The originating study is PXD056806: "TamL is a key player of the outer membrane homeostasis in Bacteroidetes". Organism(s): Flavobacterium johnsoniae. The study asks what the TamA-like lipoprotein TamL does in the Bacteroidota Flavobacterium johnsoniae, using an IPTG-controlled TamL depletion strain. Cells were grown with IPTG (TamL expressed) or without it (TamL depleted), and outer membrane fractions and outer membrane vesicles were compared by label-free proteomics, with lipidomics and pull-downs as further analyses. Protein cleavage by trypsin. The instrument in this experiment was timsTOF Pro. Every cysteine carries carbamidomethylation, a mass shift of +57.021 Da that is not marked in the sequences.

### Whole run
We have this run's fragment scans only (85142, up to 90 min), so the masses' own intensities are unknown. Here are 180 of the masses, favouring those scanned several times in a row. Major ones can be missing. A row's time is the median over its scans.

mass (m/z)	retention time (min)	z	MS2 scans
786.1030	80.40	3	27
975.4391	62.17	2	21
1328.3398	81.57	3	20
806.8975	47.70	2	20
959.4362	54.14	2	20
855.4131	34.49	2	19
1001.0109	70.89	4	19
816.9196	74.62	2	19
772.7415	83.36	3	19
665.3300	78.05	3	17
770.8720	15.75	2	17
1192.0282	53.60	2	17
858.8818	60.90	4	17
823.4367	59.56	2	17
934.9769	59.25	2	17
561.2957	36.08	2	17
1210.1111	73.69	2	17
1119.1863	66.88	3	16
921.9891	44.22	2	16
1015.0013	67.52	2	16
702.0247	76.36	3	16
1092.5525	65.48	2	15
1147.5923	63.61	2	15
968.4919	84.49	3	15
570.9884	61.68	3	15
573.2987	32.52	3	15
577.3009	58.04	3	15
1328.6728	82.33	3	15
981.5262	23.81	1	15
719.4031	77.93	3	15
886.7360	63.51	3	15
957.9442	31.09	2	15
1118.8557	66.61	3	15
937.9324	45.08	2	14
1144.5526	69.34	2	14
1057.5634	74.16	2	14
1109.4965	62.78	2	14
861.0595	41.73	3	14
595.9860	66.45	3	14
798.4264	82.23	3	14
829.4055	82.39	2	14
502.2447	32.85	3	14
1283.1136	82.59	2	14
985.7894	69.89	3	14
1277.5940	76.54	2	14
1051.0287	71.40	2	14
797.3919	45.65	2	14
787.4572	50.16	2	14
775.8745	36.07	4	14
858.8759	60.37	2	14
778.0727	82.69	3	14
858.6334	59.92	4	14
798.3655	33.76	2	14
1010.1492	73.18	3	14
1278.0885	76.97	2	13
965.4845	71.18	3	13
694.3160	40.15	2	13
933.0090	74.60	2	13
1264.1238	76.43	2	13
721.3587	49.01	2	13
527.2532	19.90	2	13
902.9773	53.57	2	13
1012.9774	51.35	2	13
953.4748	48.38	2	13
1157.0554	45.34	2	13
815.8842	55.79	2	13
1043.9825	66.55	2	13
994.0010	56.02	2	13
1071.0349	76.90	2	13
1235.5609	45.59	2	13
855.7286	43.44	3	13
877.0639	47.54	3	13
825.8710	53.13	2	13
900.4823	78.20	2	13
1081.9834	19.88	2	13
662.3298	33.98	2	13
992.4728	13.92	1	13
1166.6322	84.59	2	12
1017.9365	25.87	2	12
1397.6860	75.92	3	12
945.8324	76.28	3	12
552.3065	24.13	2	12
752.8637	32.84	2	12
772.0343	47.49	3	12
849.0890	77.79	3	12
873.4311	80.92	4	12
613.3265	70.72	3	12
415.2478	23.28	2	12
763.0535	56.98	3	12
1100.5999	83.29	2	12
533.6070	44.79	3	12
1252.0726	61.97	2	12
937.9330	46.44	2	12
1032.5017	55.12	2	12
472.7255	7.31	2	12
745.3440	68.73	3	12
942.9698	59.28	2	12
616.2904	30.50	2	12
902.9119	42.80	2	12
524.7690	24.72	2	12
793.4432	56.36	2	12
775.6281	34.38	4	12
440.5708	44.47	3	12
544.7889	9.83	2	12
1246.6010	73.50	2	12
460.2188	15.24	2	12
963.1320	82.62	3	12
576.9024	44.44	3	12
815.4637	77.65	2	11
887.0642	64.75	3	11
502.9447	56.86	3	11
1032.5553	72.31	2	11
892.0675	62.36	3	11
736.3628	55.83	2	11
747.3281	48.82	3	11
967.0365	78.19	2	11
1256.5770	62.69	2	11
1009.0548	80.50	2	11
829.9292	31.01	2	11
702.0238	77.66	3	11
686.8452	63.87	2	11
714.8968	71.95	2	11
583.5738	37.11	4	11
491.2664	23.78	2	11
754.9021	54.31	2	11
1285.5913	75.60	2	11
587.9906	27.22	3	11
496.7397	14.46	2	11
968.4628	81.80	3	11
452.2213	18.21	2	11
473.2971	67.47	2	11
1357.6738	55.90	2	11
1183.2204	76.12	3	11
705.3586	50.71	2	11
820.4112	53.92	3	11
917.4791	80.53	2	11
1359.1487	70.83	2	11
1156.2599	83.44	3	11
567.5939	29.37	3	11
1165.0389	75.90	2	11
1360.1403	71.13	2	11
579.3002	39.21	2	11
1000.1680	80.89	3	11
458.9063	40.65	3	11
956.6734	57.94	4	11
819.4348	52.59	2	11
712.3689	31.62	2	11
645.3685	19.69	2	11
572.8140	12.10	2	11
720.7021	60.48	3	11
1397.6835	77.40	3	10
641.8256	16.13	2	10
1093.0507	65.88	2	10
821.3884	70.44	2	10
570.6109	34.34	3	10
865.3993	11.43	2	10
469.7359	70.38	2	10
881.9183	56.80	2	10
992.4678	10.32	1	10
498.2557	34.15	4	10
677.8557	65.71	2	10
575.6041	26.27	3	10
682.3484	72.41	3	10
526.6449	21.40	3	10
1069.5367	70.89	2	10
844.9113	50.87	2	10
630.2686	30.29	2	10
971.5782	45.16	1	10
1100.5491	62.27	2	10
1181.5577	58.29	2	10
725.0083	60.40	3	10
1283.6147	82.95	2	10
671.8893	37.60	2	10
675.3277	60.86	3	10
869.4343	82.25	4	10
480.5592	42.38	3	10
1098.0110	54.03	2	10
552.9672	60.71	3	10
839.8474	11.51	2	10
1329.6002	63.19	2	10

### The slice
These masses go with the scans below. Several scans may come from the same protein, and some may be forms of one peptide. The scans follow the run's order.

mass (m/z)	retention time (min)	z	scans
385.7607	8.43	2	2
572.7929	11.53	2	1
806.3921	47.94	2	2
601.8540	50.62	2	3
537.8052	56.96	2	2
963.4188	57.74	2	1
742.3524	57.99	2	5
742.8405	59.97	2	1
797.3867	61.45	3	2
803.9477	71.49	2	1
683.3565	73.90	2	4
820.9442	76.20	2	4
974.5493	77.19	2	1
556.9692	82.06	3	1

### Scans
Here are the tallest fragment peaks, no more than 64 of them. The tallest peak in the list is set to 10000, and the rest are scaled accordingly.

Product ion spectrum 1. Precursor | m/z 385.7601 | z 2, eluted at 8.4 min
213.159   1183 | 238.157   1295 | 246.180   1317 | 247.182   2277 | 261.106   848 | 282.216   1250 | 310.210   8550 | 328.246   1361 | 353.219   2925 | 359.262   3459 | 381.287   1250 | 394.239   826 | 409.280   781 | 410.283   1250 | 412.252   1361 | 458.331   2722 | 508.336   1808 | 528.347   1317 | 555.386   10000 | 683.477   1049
What it could be:
1. SKPVIVK | very high, 99%
Source protein: DUF2480 family protein (SAMN05444388_101768, A0A1M5HAC3)
Explained peaks:
  246.180 y2 +VK
  359.262 y3 +I
  458.331 y4 +V
  555.386 y5 +P
  683.477 y6 +K
  412.252 b4
  394.239 b4-H2O
  213.159 internal VI
  310.210 internal PVI
  409.280 internal PVIV

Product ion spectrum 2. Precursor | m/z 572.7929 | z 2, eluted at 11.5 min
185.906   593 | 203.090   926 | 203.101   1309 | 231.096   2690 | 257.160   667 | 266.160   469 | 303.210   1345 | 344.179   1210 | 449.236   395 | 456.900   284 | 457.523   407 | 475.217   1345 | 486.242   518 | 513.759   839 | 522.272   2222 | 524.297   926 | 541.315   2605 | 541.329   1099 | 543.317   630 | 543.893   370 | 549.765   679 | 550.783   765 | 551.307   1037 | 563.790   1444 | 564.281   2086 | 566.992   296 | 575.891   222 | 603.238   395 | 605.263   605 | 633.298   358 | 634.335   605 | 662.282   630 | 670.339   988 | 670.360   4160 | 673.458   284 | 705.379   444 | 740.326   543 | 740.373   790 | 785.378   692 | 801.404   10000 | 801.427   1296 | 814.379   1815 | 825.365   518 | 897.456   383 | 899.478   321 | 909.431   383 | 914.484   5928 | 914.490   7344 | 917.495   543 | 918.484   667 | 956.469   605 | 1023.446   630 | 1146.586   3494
What it could be:
1. TELMETHKR | very high, 99%
Source protein: Thioredoxin family protein (Fjoh_0571, A5FMG8)
Explained peaks:
  303.210 y2 +KR
  541.315 y4 +TH
  670.360 y5 +E
  801.404 y6 +M
  914.490 y7 +L
  522.272 y8++ +E
  231.096 b2 +TE
  344.179 b3 +L
  475.217 b4 +M
  524.297 y4-NH3
  897.456 y7-NH3
  449.236 y7-NH3++
  513.759 y8-NH3++
  203.101 a2
  563.790 precursor-H2O++
  564.281 precursor-NH3++
  266.160 internal HK

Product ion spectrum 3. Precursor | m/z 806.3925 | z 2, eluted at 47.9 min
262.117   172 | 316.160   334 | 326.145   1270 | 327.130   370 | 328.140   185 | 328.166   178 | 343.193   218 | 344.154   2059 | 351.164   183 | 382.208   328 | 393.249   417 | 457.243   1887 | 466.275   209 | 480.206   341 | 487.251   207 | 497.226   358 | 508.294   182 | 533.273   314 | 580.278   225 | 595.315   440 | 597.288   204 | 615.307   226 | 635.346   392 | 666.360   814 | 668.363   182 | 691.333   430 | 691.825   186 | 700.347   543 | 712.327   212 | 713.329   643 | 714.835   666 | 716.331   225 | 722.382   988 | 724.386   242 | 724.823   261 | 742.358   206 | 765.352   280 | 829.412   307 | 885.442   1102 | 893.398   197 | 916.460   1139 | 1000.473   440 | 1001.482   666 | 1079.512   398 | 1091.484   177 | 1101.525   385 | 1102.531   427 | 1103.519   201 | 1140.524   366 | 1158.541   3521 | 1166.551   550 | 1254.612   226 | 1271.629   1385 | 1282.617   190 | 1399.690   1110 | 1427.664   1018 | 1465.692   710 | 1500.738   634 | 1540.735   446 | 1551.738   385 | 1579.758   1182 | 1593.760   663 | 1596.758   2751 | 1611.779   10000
What it could be:
1. ALFNSYSYAEYRK | high, 90%
Source protein: Thioredoxin family protein (Fjoh_0571, A5FMG8)
Explained peaks:
  466.275 y3 +YRK
  595.315 y4 +E
  666.360 y5 +A
  829.412 y6 +Y
  916.460 y7 +S
  1079.512 y8 +Y
  1166.551 y9 +S
  1427.664 y11 +FN
  1540.735 y12 +L
  533.273 b5
  1465.692 b12
  765.352 b7-H2O
  724.823 b12-NH3++
  1611.779 precursor

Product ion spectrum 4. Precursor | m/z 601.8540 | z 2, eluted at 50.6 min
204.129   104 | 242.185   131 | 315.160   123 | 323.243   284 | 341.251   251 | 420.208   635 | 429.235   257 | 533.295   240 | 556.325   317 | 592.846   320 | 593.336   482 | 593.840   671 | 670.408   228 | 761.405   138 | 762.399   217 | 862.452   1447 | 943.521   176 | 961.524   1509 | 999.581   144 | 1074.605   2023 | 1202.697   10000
What it could be:
1. KLVTDLLSEGK | very high, 99%
Source protein: Thioredoxin family protein (Fjoh_0571, A5FMG8)
Explained peaks:
  420.208 y4
  533.295 y5 +L
  761.405 y7 +DL
  862.452 y8 +T
  961.524 y9 +V
  1074.605 y10 +L
  242.185 b2 +KL
  341.251 b3 +V
  670.408 b6 +TDL
  999.581 b9 +LSE
  943.521 y9-H2O
  323.243 b3-H2O
  592.846 precursor-H2O++
  593.336 precursor-NH3++
  1202.697 precursor
  429.235 internal LVTD
  593.840 precursor-NH3++ iso1

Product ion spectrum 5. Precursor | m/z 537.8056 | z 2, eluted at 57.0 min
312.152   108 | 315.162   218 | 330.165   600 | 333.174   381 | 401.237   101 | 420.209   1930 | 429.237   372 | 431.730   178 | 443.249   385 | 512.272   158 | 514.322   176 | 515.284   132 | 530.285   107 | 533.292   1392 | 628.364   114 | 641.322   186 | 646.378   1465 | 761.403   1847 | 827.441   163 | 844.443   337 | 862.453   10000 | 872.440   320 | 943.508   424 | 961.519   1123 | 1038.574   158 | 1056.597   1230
Against scan 4, the neutral mass is about 128.10 Da lighter. Recurring here: scan 4's y4, y5, y7, y8 and y9.
What it could be:
1. LVTDLLSEGK | very high, 99%
Source protein: Thioredoxin family protein (Fjoh_0571, A5FMG8)
Explained peaks:
  333.174 y3 +EGK
  420.209 y4 +S
  533.292 y5 +L
  646.378 y6 +L
  761.403 y7 +D
  862.453 y8 +T
  431.730 y8++
  961.519 y9 +V
  429.237 b4
  315.162 y3-H2O
  515.284 y5-H2O
  628.364 y6-H2O
  844.443 y8-H2O
  943.508 y9-H2O
  401.237 a4
  330.165 internal TDL
  443.249 internal TDLL

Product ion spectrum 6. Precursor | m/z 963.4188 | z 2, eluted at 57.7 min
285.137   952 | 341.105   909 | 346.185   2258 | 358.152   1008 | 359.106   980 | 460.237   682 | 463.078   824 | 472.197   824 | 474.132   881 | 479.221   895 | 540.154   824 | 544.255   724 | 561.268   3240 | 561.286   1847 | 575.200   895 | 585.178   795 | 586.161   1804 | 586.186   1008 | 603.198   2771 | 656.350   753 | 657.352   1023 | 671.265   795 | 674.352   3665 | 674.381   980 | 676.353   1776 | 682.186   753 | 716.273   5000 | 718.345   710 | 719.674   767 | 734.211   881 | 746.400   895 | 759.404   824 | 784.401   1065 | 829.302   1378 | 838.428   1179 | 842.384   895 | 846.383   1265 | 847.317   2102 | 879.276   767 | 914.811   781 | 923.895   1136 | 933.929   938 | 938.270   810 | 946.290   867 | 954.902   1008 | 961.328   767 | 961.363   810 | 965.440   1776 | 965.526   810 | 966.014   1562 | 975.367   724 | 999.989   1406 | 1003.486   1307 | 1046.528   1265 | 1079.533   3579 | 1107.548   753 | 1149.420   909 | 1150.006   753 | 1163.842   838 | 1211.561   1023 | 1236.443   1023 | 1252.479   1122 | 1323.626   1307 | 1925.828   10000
What it could be:
1. DENDELMNQYLTNNGR | high, 90%
Source protein: Thioredoxin family protein (Fjoh_0571, A5FMG8)
Explained peaks:
  346.185 y3 +NGR
  561.268 y5 +TN
  674.352 y6 +L
  1079.533 y9 +NQY
  1323.626 y11 +LM
  603.198 b5
  716.273 b6 +L
  847.317 b7 +M
  961.363 b8 +N
  1252.479 b10 +QY
  544.255 y5-NH3
  656.350 y6-H2O
  718.345 y12-NH3++
  341.105 b3-H2O
  585.178 b5-H2O
  586.161 b5-NH3
  829.302 b7-H2O
  954.902 precursor-NH3++
  1925.828 precursor

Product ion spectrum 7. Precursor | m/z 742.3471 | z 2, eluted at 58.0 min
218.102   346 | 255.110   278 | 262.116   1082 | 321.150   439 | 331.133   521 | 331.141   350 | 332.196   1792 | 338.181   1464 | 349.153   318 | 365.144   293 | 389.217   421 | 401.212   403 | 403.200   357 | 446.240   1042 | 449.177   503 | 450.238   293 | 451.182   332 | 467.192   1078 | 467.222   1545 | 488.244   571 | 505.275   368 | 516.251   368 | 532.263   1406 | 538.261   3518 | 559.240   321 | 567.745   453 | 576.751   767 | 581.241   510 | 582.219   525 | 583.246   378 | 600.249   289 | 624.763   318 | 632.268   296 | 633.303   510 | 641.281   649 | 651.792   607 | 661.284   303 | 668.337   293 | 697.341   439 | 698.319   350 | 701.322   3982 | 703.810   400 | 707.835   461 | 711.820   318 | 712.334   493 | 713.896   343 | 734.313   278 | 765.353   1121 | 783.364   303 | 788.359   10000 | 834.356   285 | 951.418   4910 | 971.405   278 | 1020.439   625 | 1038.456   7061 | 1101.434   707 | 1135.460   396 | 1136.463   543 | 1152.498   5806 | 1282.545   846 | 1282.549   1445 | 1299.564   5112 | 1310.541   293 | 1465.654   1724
Compared with scan 3, this peptide measures about 128.09 Da lighter. Moved by the same mass: that scan's y3 to 338.181 (y2 here), y4 to 467.222 (y3 here), y5 to 538.261 (y4 here), y6 to 701.322 (y5 here), y7 to 788.359 (y6 here).
What it could be:
1. ALFNSYSYAEYR | very high, 99%
Source protein: Thioredoxin family protein (Fjoh_0571, A5FMG8)
Explained peaks:
  338.181 y2 +YR
  467.222 y3 +E
  538.261 y4 +A
  701.322 y5 +Y
  788.359 y6 +S
  951.418 y7 +Y
  1038.456 y8 +S
  1152.498 y9 +N
  576.751 y9++
  1299.564 y10 +F
  332.196 b3 +ALF
  446.240 b4 +N
  783.364 b7 +SYS
  321.150 y2-NH3
  1020.439 y8-H2O
  1135.460 y9-NH3
  567.745 y9-H2O++
  1282.545 y10-NH3
  641.281 y10-H2O++
  698.319 y11-NH3++
  516.251 b5-NH3
  765.353 b7-H2O
  262.116 internal FN
  331.141 internal FNS-H2O
  349.153 internal FNS
  365.144 internal NSY
  451.182 internal SYAE
  1136.463 y9-NH3 iso1

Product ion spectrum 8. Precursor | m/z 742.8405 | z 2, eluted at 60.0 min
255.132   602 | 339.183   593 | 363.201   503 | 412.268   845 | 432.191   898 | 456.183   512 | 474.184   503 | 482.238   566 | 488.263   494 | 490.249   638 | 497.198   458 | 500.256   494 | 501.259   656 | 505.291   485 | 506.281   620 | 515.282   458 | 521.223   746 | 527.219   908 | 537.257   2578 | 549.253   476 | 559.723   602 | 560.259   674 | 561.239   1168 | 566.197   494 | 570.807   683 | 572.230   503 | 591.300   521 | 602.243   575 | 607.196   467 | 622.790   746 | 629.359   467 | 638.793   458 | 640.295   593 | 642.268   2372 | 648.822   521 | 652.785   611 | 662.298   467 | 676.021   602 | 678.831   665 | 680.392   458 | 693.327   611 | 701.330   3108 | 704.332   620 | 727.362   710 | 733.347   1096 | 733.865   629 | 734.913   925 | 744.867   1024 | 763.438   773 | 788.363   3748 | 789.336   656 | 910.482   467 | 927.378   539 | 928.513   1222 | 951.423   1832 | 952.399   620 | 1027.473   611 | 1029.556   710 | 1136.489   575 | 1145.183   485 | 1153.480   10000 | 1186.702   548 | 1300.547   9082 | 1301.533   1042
Compared with scan 7, this peptide measures about 0.99 Da heavier. The peaks in common include scan 7's y5, y6 and y7. Moved by the same mass: scan 7's y9 to 1153.480, y10 to 1300.547.
What it could be:
1. ALFN[Deamidated]SYSYAEYR | high, 85%
2. anything else | very low, 15%
Source protein: Thioredoxin family protein (Fjoh_0571, A5FMG8)
Explained peaks:
  701.330 y5
  788.363 y6 +S
  951.423 y7 +Y
  1153.480 y9 +N[Deamidated]S
  1300.547 y10 +F
  642.268 y10-NH3++

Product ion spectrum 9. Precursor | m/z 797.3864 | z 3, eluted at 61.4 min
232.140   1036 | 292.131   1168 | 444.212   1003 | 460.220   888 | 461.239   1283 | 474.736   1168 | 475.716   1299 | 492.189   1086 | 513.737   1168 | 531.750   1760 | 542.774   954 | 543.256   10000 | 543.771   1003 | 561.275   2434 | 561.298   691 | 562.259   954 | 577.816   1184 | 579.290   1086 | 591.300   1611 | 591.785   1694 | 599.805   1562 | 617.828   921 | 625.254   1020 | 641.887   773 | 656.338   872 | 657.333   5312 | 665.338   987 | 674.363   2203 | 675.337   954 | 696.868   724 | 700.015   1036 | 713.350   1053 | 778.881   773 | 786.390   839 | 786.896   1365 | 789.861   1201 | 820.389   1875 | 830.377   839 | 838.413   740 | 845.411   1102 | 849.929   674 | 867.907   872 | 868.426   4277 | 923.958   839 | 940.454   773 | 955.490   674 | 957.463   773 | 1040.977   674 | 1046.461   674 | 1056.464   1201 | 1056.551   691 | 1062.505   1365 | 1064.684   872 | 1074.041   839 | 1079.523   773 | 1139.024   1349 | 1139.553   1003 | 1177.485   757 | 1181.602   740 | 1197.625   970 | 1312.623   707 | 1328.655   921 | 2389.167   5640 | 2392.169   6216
What it could be:
1. IVLRDENDELMN[Ammonia-loss]QYLTNNGR | low, 40%
2. IVLRDENDELMNQ[Ammonia-loss]YLTNNGR | very low, 15%
3. anything else | low, 45%
Source protein: Thioredoxin family protein (Fjoh_0571, A5FMG8), if the peptide is right
Explained peaks for the first candidate:
  232.140 y2 +GR
  460.220 y4 +NN
  561.275 y5 +T
  674.363 y6 +L
  1062.505 y9 +N[Ammonia-loss]QY
  531.750 y9++
  1139.024 y19++
  955.490 b8
  542.774 b9++ +E
  1197.625 b10 +L
  1328.655 b11 +M
  713.350 b12++ +N[Ammonia-loss]
  543.256 y5-H2O
  656.338 y6-H2O
  657.333 y6-NH3
  820.389 y7-NH3
  474.736 y8-NH3++
  957.463 b16-NH3++

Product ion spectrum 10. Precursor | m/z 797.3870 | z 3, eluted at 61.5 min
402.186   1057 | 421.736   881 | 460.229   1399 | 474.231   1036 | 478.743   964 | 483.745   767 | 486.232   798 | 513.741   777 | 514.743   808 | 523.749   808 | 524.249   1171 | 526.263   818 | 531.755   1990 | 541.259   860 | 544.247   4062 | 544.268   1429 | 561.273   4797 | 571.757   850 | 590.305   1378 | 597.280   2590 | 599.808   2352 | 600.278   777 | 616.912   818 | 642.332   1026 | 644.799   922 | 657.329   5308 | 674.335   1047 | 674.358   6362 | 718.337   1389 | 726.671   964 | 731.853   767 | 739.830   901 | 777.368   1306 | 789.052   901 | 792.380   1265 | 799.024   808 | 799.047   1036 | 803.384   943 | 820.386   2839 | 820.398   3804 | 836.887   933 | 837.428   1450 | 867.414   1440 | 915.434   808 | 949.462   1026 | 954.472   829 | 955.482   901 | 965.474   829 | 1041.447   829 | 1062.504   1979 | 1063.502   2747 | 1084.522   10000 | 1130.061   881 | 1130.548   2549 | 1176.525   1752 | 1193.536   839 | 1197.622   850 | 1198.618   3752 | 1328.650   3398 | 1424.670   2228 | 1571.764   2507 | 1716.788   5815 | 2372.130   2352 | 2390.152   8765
What it could be:
1. IVLRDENDELMN[Ammonia-loss]QYLTNNGR | very low, 35%
2. anything else | moderate, 65%
Source protein: Thioredoxin family protein (Fjoh_0571, A5FMG8), if the peptide is right
Explained peaks:
  460.229 y4
  561.273 y5 +T
  674.358 y6 +L
  837.428 y7 +Y
  965.474 y8 +Q
  1062.504 y9 +N[Ammonia-loss]
  531.755 y9++
  1193.536 y10 +M
  597.280 y10++
  718.337 y12++ +EL
  726.671 y18+++
  955.482 b8
  1084.522 b9 +E
  1197.622 b10 +L
  1328.650 b11 +M
  777.368 b13++ +N[Ammonia-loss]Q
  1716.788 b14 +Y
  915.434 b15++ +L
  544.247 y5-NH3
  657.329 y6-NH3
  820.398 y7-NH3
  474.231 y8-H2O++
  1176.525 y10-NH3
  644.799 y11-H2O++
  590.305 b10-H2O++
  2390.152 precursor

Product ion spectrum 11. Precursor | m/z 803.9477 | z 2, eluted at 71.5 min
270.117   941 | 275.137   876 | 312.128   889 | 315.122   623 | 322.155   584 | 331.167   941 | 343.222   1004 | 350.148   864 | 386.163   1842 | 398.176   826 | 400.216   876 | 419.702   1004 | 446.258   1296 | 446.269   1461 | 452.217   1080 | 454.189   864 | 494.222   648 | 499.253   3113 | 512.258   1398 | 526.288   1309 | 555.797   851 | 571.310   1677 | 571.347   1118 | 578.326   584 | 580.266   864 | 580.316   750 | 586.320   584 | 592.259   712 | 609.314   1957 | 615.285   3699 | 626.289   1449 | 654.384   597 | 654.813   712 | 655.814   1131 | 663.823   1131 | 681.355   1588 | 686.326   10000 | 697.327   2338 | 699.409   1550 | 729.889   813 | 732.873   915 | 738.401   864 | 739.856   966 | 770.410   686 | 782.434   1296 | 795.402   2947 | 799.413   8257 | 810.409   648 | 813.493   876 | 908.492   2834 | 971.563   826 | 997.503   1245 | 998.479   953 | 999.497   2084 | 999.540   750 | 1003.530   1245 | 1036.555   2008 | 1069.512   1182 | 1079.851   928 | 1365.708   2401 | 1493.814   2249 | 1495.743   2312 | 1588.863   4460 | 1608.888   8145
What it could be:
1. IKTDLQLWYLADK | very high, 99%
Source protein: Thioredoxin family protein (Fjoh_0571, A5FMG8)
Explained peaks:
  446.258 y4
  609.314 y5 +Y
  795.402 y6 +W
  908.492 y7 +L
  1036.555 y8 +Q
  1365.708 y11 +TDL
  1493.814 y12 +K
  571.347 b5
  699.409 b6 +Q
  738.401 y12-H2O++

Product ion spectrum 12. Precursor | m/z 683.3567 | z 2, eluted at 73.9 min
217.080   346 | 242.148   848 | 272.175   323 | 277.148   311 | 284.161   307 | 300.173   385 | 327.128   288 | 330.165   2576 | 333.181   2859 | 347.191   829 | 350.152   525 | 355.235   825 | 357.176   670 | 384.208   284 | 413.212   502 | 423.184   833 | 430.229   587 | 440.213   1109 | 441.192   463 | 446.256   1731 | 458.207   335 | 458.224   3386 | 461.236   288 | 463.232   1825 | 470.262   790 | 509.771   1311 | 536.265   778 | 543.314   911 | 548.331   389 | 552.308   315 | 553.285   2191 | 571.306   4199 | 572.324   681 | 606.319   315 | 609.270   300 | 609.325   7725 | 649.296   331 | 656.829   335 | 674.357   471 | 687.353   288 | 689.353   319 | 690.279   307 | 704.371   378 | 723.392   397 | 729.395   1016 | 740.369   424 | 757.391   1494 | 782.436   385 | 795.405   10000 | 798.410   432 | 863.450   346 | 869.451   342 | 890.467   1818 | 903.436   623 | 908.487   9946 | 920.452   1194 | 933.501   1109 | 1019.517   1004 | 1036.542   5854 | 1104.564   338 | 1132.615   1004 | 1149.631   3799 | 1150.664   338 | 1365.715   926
Compared with scan 11, the neutral mass is about 241.18 Da lighter. The peaks in common include scan 11's y4, y5, y6, y7 and y8. Moved by the same mass: scan 11's b5 to 330.165 (b3 here), b6 to 458.224 (b4 here).
What it could be:
1. TDLQLWYLADK | very high, 99%
Source protein: Thioredoxin family protein (Fjoh_0571, A5FMG8)
Explained peaks:
  333.181 y3 +ADK
  446.256 y4 +L
  609.325 y5 +Y
  795.405 y6 +W
  908.487 y7 +L
  1036.542 y8 +Q
  1149.631 y9 +L
  217.080 b2 +TD
  330.165 b3 +L
  458.224 b4 +Q
  571.306 b5 +L
  757.391 b6 +W
  920.452 b7 +Y
  1104.564 b9 +LA
  890.467 y7-H2O
  1019.517 y8-NH3
  509.771 y8-H2O++
  1132.615 y9-NH3
  440.213 b4-H2O
  441.192 b4-NH3
  740.369 b6-NH3
  903.436 b7-NH3
  430.229 a4
  543.314 a5
  729.395 a6
  674.357 precursor-H2O++
  242.148 internal LQ
  272.175 internal LW-CO
  300.173 internal LW
  350.152 internal WY
  355.235 internal LQL
  357.176 internal DLQ
  463.232 internal LWY
  470.262 internal DLQL

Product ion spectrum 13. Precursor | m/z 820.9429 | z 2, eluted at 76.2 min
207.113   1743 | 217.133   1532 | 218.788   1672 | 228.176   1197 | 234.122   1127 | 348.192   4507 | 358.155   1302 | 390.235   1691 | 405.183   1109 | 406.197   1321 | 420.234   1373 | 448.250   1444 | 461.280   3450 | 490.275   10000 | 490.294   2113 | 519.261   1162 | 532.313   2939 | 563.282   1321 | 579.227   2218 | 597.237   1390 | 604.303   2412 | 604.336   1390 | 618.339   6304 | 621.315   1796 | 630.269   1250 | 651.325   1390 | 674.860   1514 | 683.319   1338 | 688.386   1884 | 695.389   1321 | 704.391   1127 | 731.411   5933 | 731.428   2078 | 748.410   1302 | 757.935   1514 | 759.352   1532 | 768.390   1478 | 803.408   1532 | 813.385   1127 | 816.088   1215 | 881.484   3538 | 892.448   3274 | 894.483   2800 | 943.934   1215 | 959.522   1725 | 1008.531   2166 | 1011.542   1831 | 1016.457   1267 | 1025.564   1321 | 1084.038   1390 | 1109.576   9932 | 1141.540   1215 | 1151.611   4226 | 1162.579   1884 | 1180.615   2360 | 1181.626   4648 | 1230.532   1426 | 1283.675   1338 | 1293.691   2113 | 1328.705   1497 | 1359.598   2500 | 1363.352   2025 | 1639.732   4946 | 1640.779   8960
What it could be:
1. AYILATNYLQPFAR | very high, 99%
Source protein: DUF2480 family protein (SAMN05444388_101768, A0A1M5HAC3)
Explained peaks:
  490.275 y4
  618.339 y5 +Q
  731.428 y6 +L
  894.483 y7 +Y
  1008.531 y8 +N
  1109.576 y9 +T
  1180.615 y10 +A
  1293.691 y11 +L
  348.192 b3 +AYI
  461.280 b4 +L
  532.313 b5 +A
  1151.611 b10
  695.389 y12-NH3++
  892.448 b8-H2O
  207.113 a2

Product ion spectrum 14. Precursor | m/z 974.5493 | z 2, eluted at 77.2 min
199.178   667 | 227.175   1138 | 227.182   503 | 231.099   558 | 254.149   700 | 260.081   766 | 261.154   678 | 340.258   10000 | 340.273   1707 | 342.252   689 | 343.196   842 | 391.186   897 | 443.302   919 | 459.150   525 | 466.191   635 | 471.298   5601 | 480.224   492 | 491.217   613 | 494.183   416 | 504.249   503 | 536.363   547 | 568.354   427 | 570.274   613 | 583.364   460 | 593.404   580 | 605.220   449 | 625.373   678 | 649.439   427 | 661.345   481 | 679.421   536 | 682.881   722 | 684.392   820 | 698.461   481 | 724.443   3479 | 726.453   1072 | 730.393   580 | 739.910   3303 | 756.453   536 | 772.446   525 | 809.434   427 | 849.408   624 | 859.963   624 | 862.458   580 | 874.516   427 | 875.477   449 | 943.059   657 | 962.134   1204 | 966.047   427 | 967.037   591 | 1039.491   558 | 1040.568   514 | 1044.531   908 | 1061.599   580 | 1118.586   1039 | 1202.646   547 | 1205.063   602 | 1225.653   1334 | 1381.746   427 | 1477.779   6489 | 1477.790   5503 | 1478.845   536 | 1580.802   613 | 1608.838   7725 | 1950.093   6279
What it could be:
1. LLLMPGVYSTTGEIIVNK | very high, 99%
Source protein: Fibronectin, type III domain protein (Fjoh_0183, A5FNJ9)
Explained peaks:
  261.154 y2 +NK
  772.446 y7
  1061.599 y10 +STT
  1477.790 y14
  1608.838 y15 +M
  227.175 b2 +LL
  340.258 b3 +L
  471.298 b4 +M
  568.354 b5 +P
  625.373 b6 +G
  724.443 b7 +V
  343.196 y3-NH3
  730.393 y14-H2O++
  199.178 a2
  443.302 a4
  966.047 precursor-NH3++
  254.149 internal PGV

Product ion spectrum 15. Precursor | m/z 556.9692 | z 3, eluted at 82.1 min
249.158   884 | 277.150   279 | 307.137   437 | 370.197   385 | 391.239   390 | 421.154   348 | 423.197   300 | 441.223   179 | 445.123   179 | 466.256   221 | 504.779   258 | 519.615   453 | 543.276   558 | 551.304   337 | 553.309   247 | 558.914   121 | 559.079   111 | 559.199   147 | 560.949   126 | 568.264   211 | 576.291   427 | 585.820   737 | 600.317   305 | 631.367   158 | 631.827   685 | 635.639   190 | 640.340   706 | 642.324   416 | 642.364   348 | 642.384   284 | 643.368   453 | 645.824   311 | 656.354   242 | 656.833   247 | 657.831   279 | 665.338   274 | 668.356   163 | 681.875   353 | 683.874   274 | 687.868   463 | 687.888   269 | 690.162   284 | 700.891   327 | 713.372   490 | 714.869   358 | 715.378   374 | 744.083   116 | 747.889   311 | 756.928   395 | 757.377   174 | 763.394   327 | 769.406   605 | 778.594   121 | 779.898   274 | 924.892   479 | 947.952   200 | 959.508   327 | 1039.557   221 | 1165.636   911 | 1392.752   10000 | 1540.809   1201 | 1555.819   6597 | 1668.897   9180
What it could be: no reliable match

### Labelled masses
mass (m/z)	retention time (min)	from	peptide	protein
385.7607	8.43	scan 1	SKPVIVK	DUF2480 family protein (A0A1M5HAC3)
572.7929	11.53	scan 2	TELMETHKR	Thioredoxin family protein (A5FMG8)
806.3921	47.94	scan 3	ALFNSYSYAEYRK	Thioredoxin family protein (A5FMG8)
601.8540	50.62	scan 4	KLVTDLLSEGK	Thioredoxin family protein (A5FMG8)
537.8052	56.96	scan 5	LVTDLLSEGK	Thioredoxin family protein (A5FMG8)
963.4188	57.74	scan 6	DENDELMNQYLTNNGR	Thioredoxin family protein (A5FMG8)
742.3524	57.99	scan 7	ALFNSYSYAEYR	Thioredoxin family protein (A5FMG8)
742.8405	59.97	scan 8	ALFN[Deamidated]SYSYAEYR	Thioredoxin family protein (A5FMG8)
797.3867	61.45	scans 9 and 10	IVLRDENDELMN[Ammonia-loss]QYLTNNGR (only a guess)	Thioredoxin family protein (A5FMG8), if the peptide is right
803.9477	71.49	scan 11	IKTDLQLWYLADK	Thioredoxin family protein (A5FMG8)
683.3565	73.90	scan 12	TDLQLWYLADK	Thioredoxin family protein (A5FMG8)
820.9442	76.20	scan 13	AYILATNYLQPFAR	DUF2480 family protein (A0A1M5HAC3)
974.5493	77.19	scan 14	LLLMPGVYSTTGEIIVNK	Fibronectin, type III domain protein (A5FNJ9)
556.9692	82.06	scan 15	unknown	-

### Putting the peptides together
- Scans 1 and 13: 2 peptides of DUF2480 family protein (SAMN05444388_101768, A0A1M5HAC3). These scans cover residues 120-126 and 137-150 of its 169 residues.
- Scans 2, 3, 4, 5, 6, 7, 8, 11 and 12: 8 peptides of Thioredoxin family protein (Fjoh_0571, A5FMG8). These scans cover residues 8-30, 114-129, 156-164 and 173-185 of its 205 residues. Scans 9 and 10 may belong here too.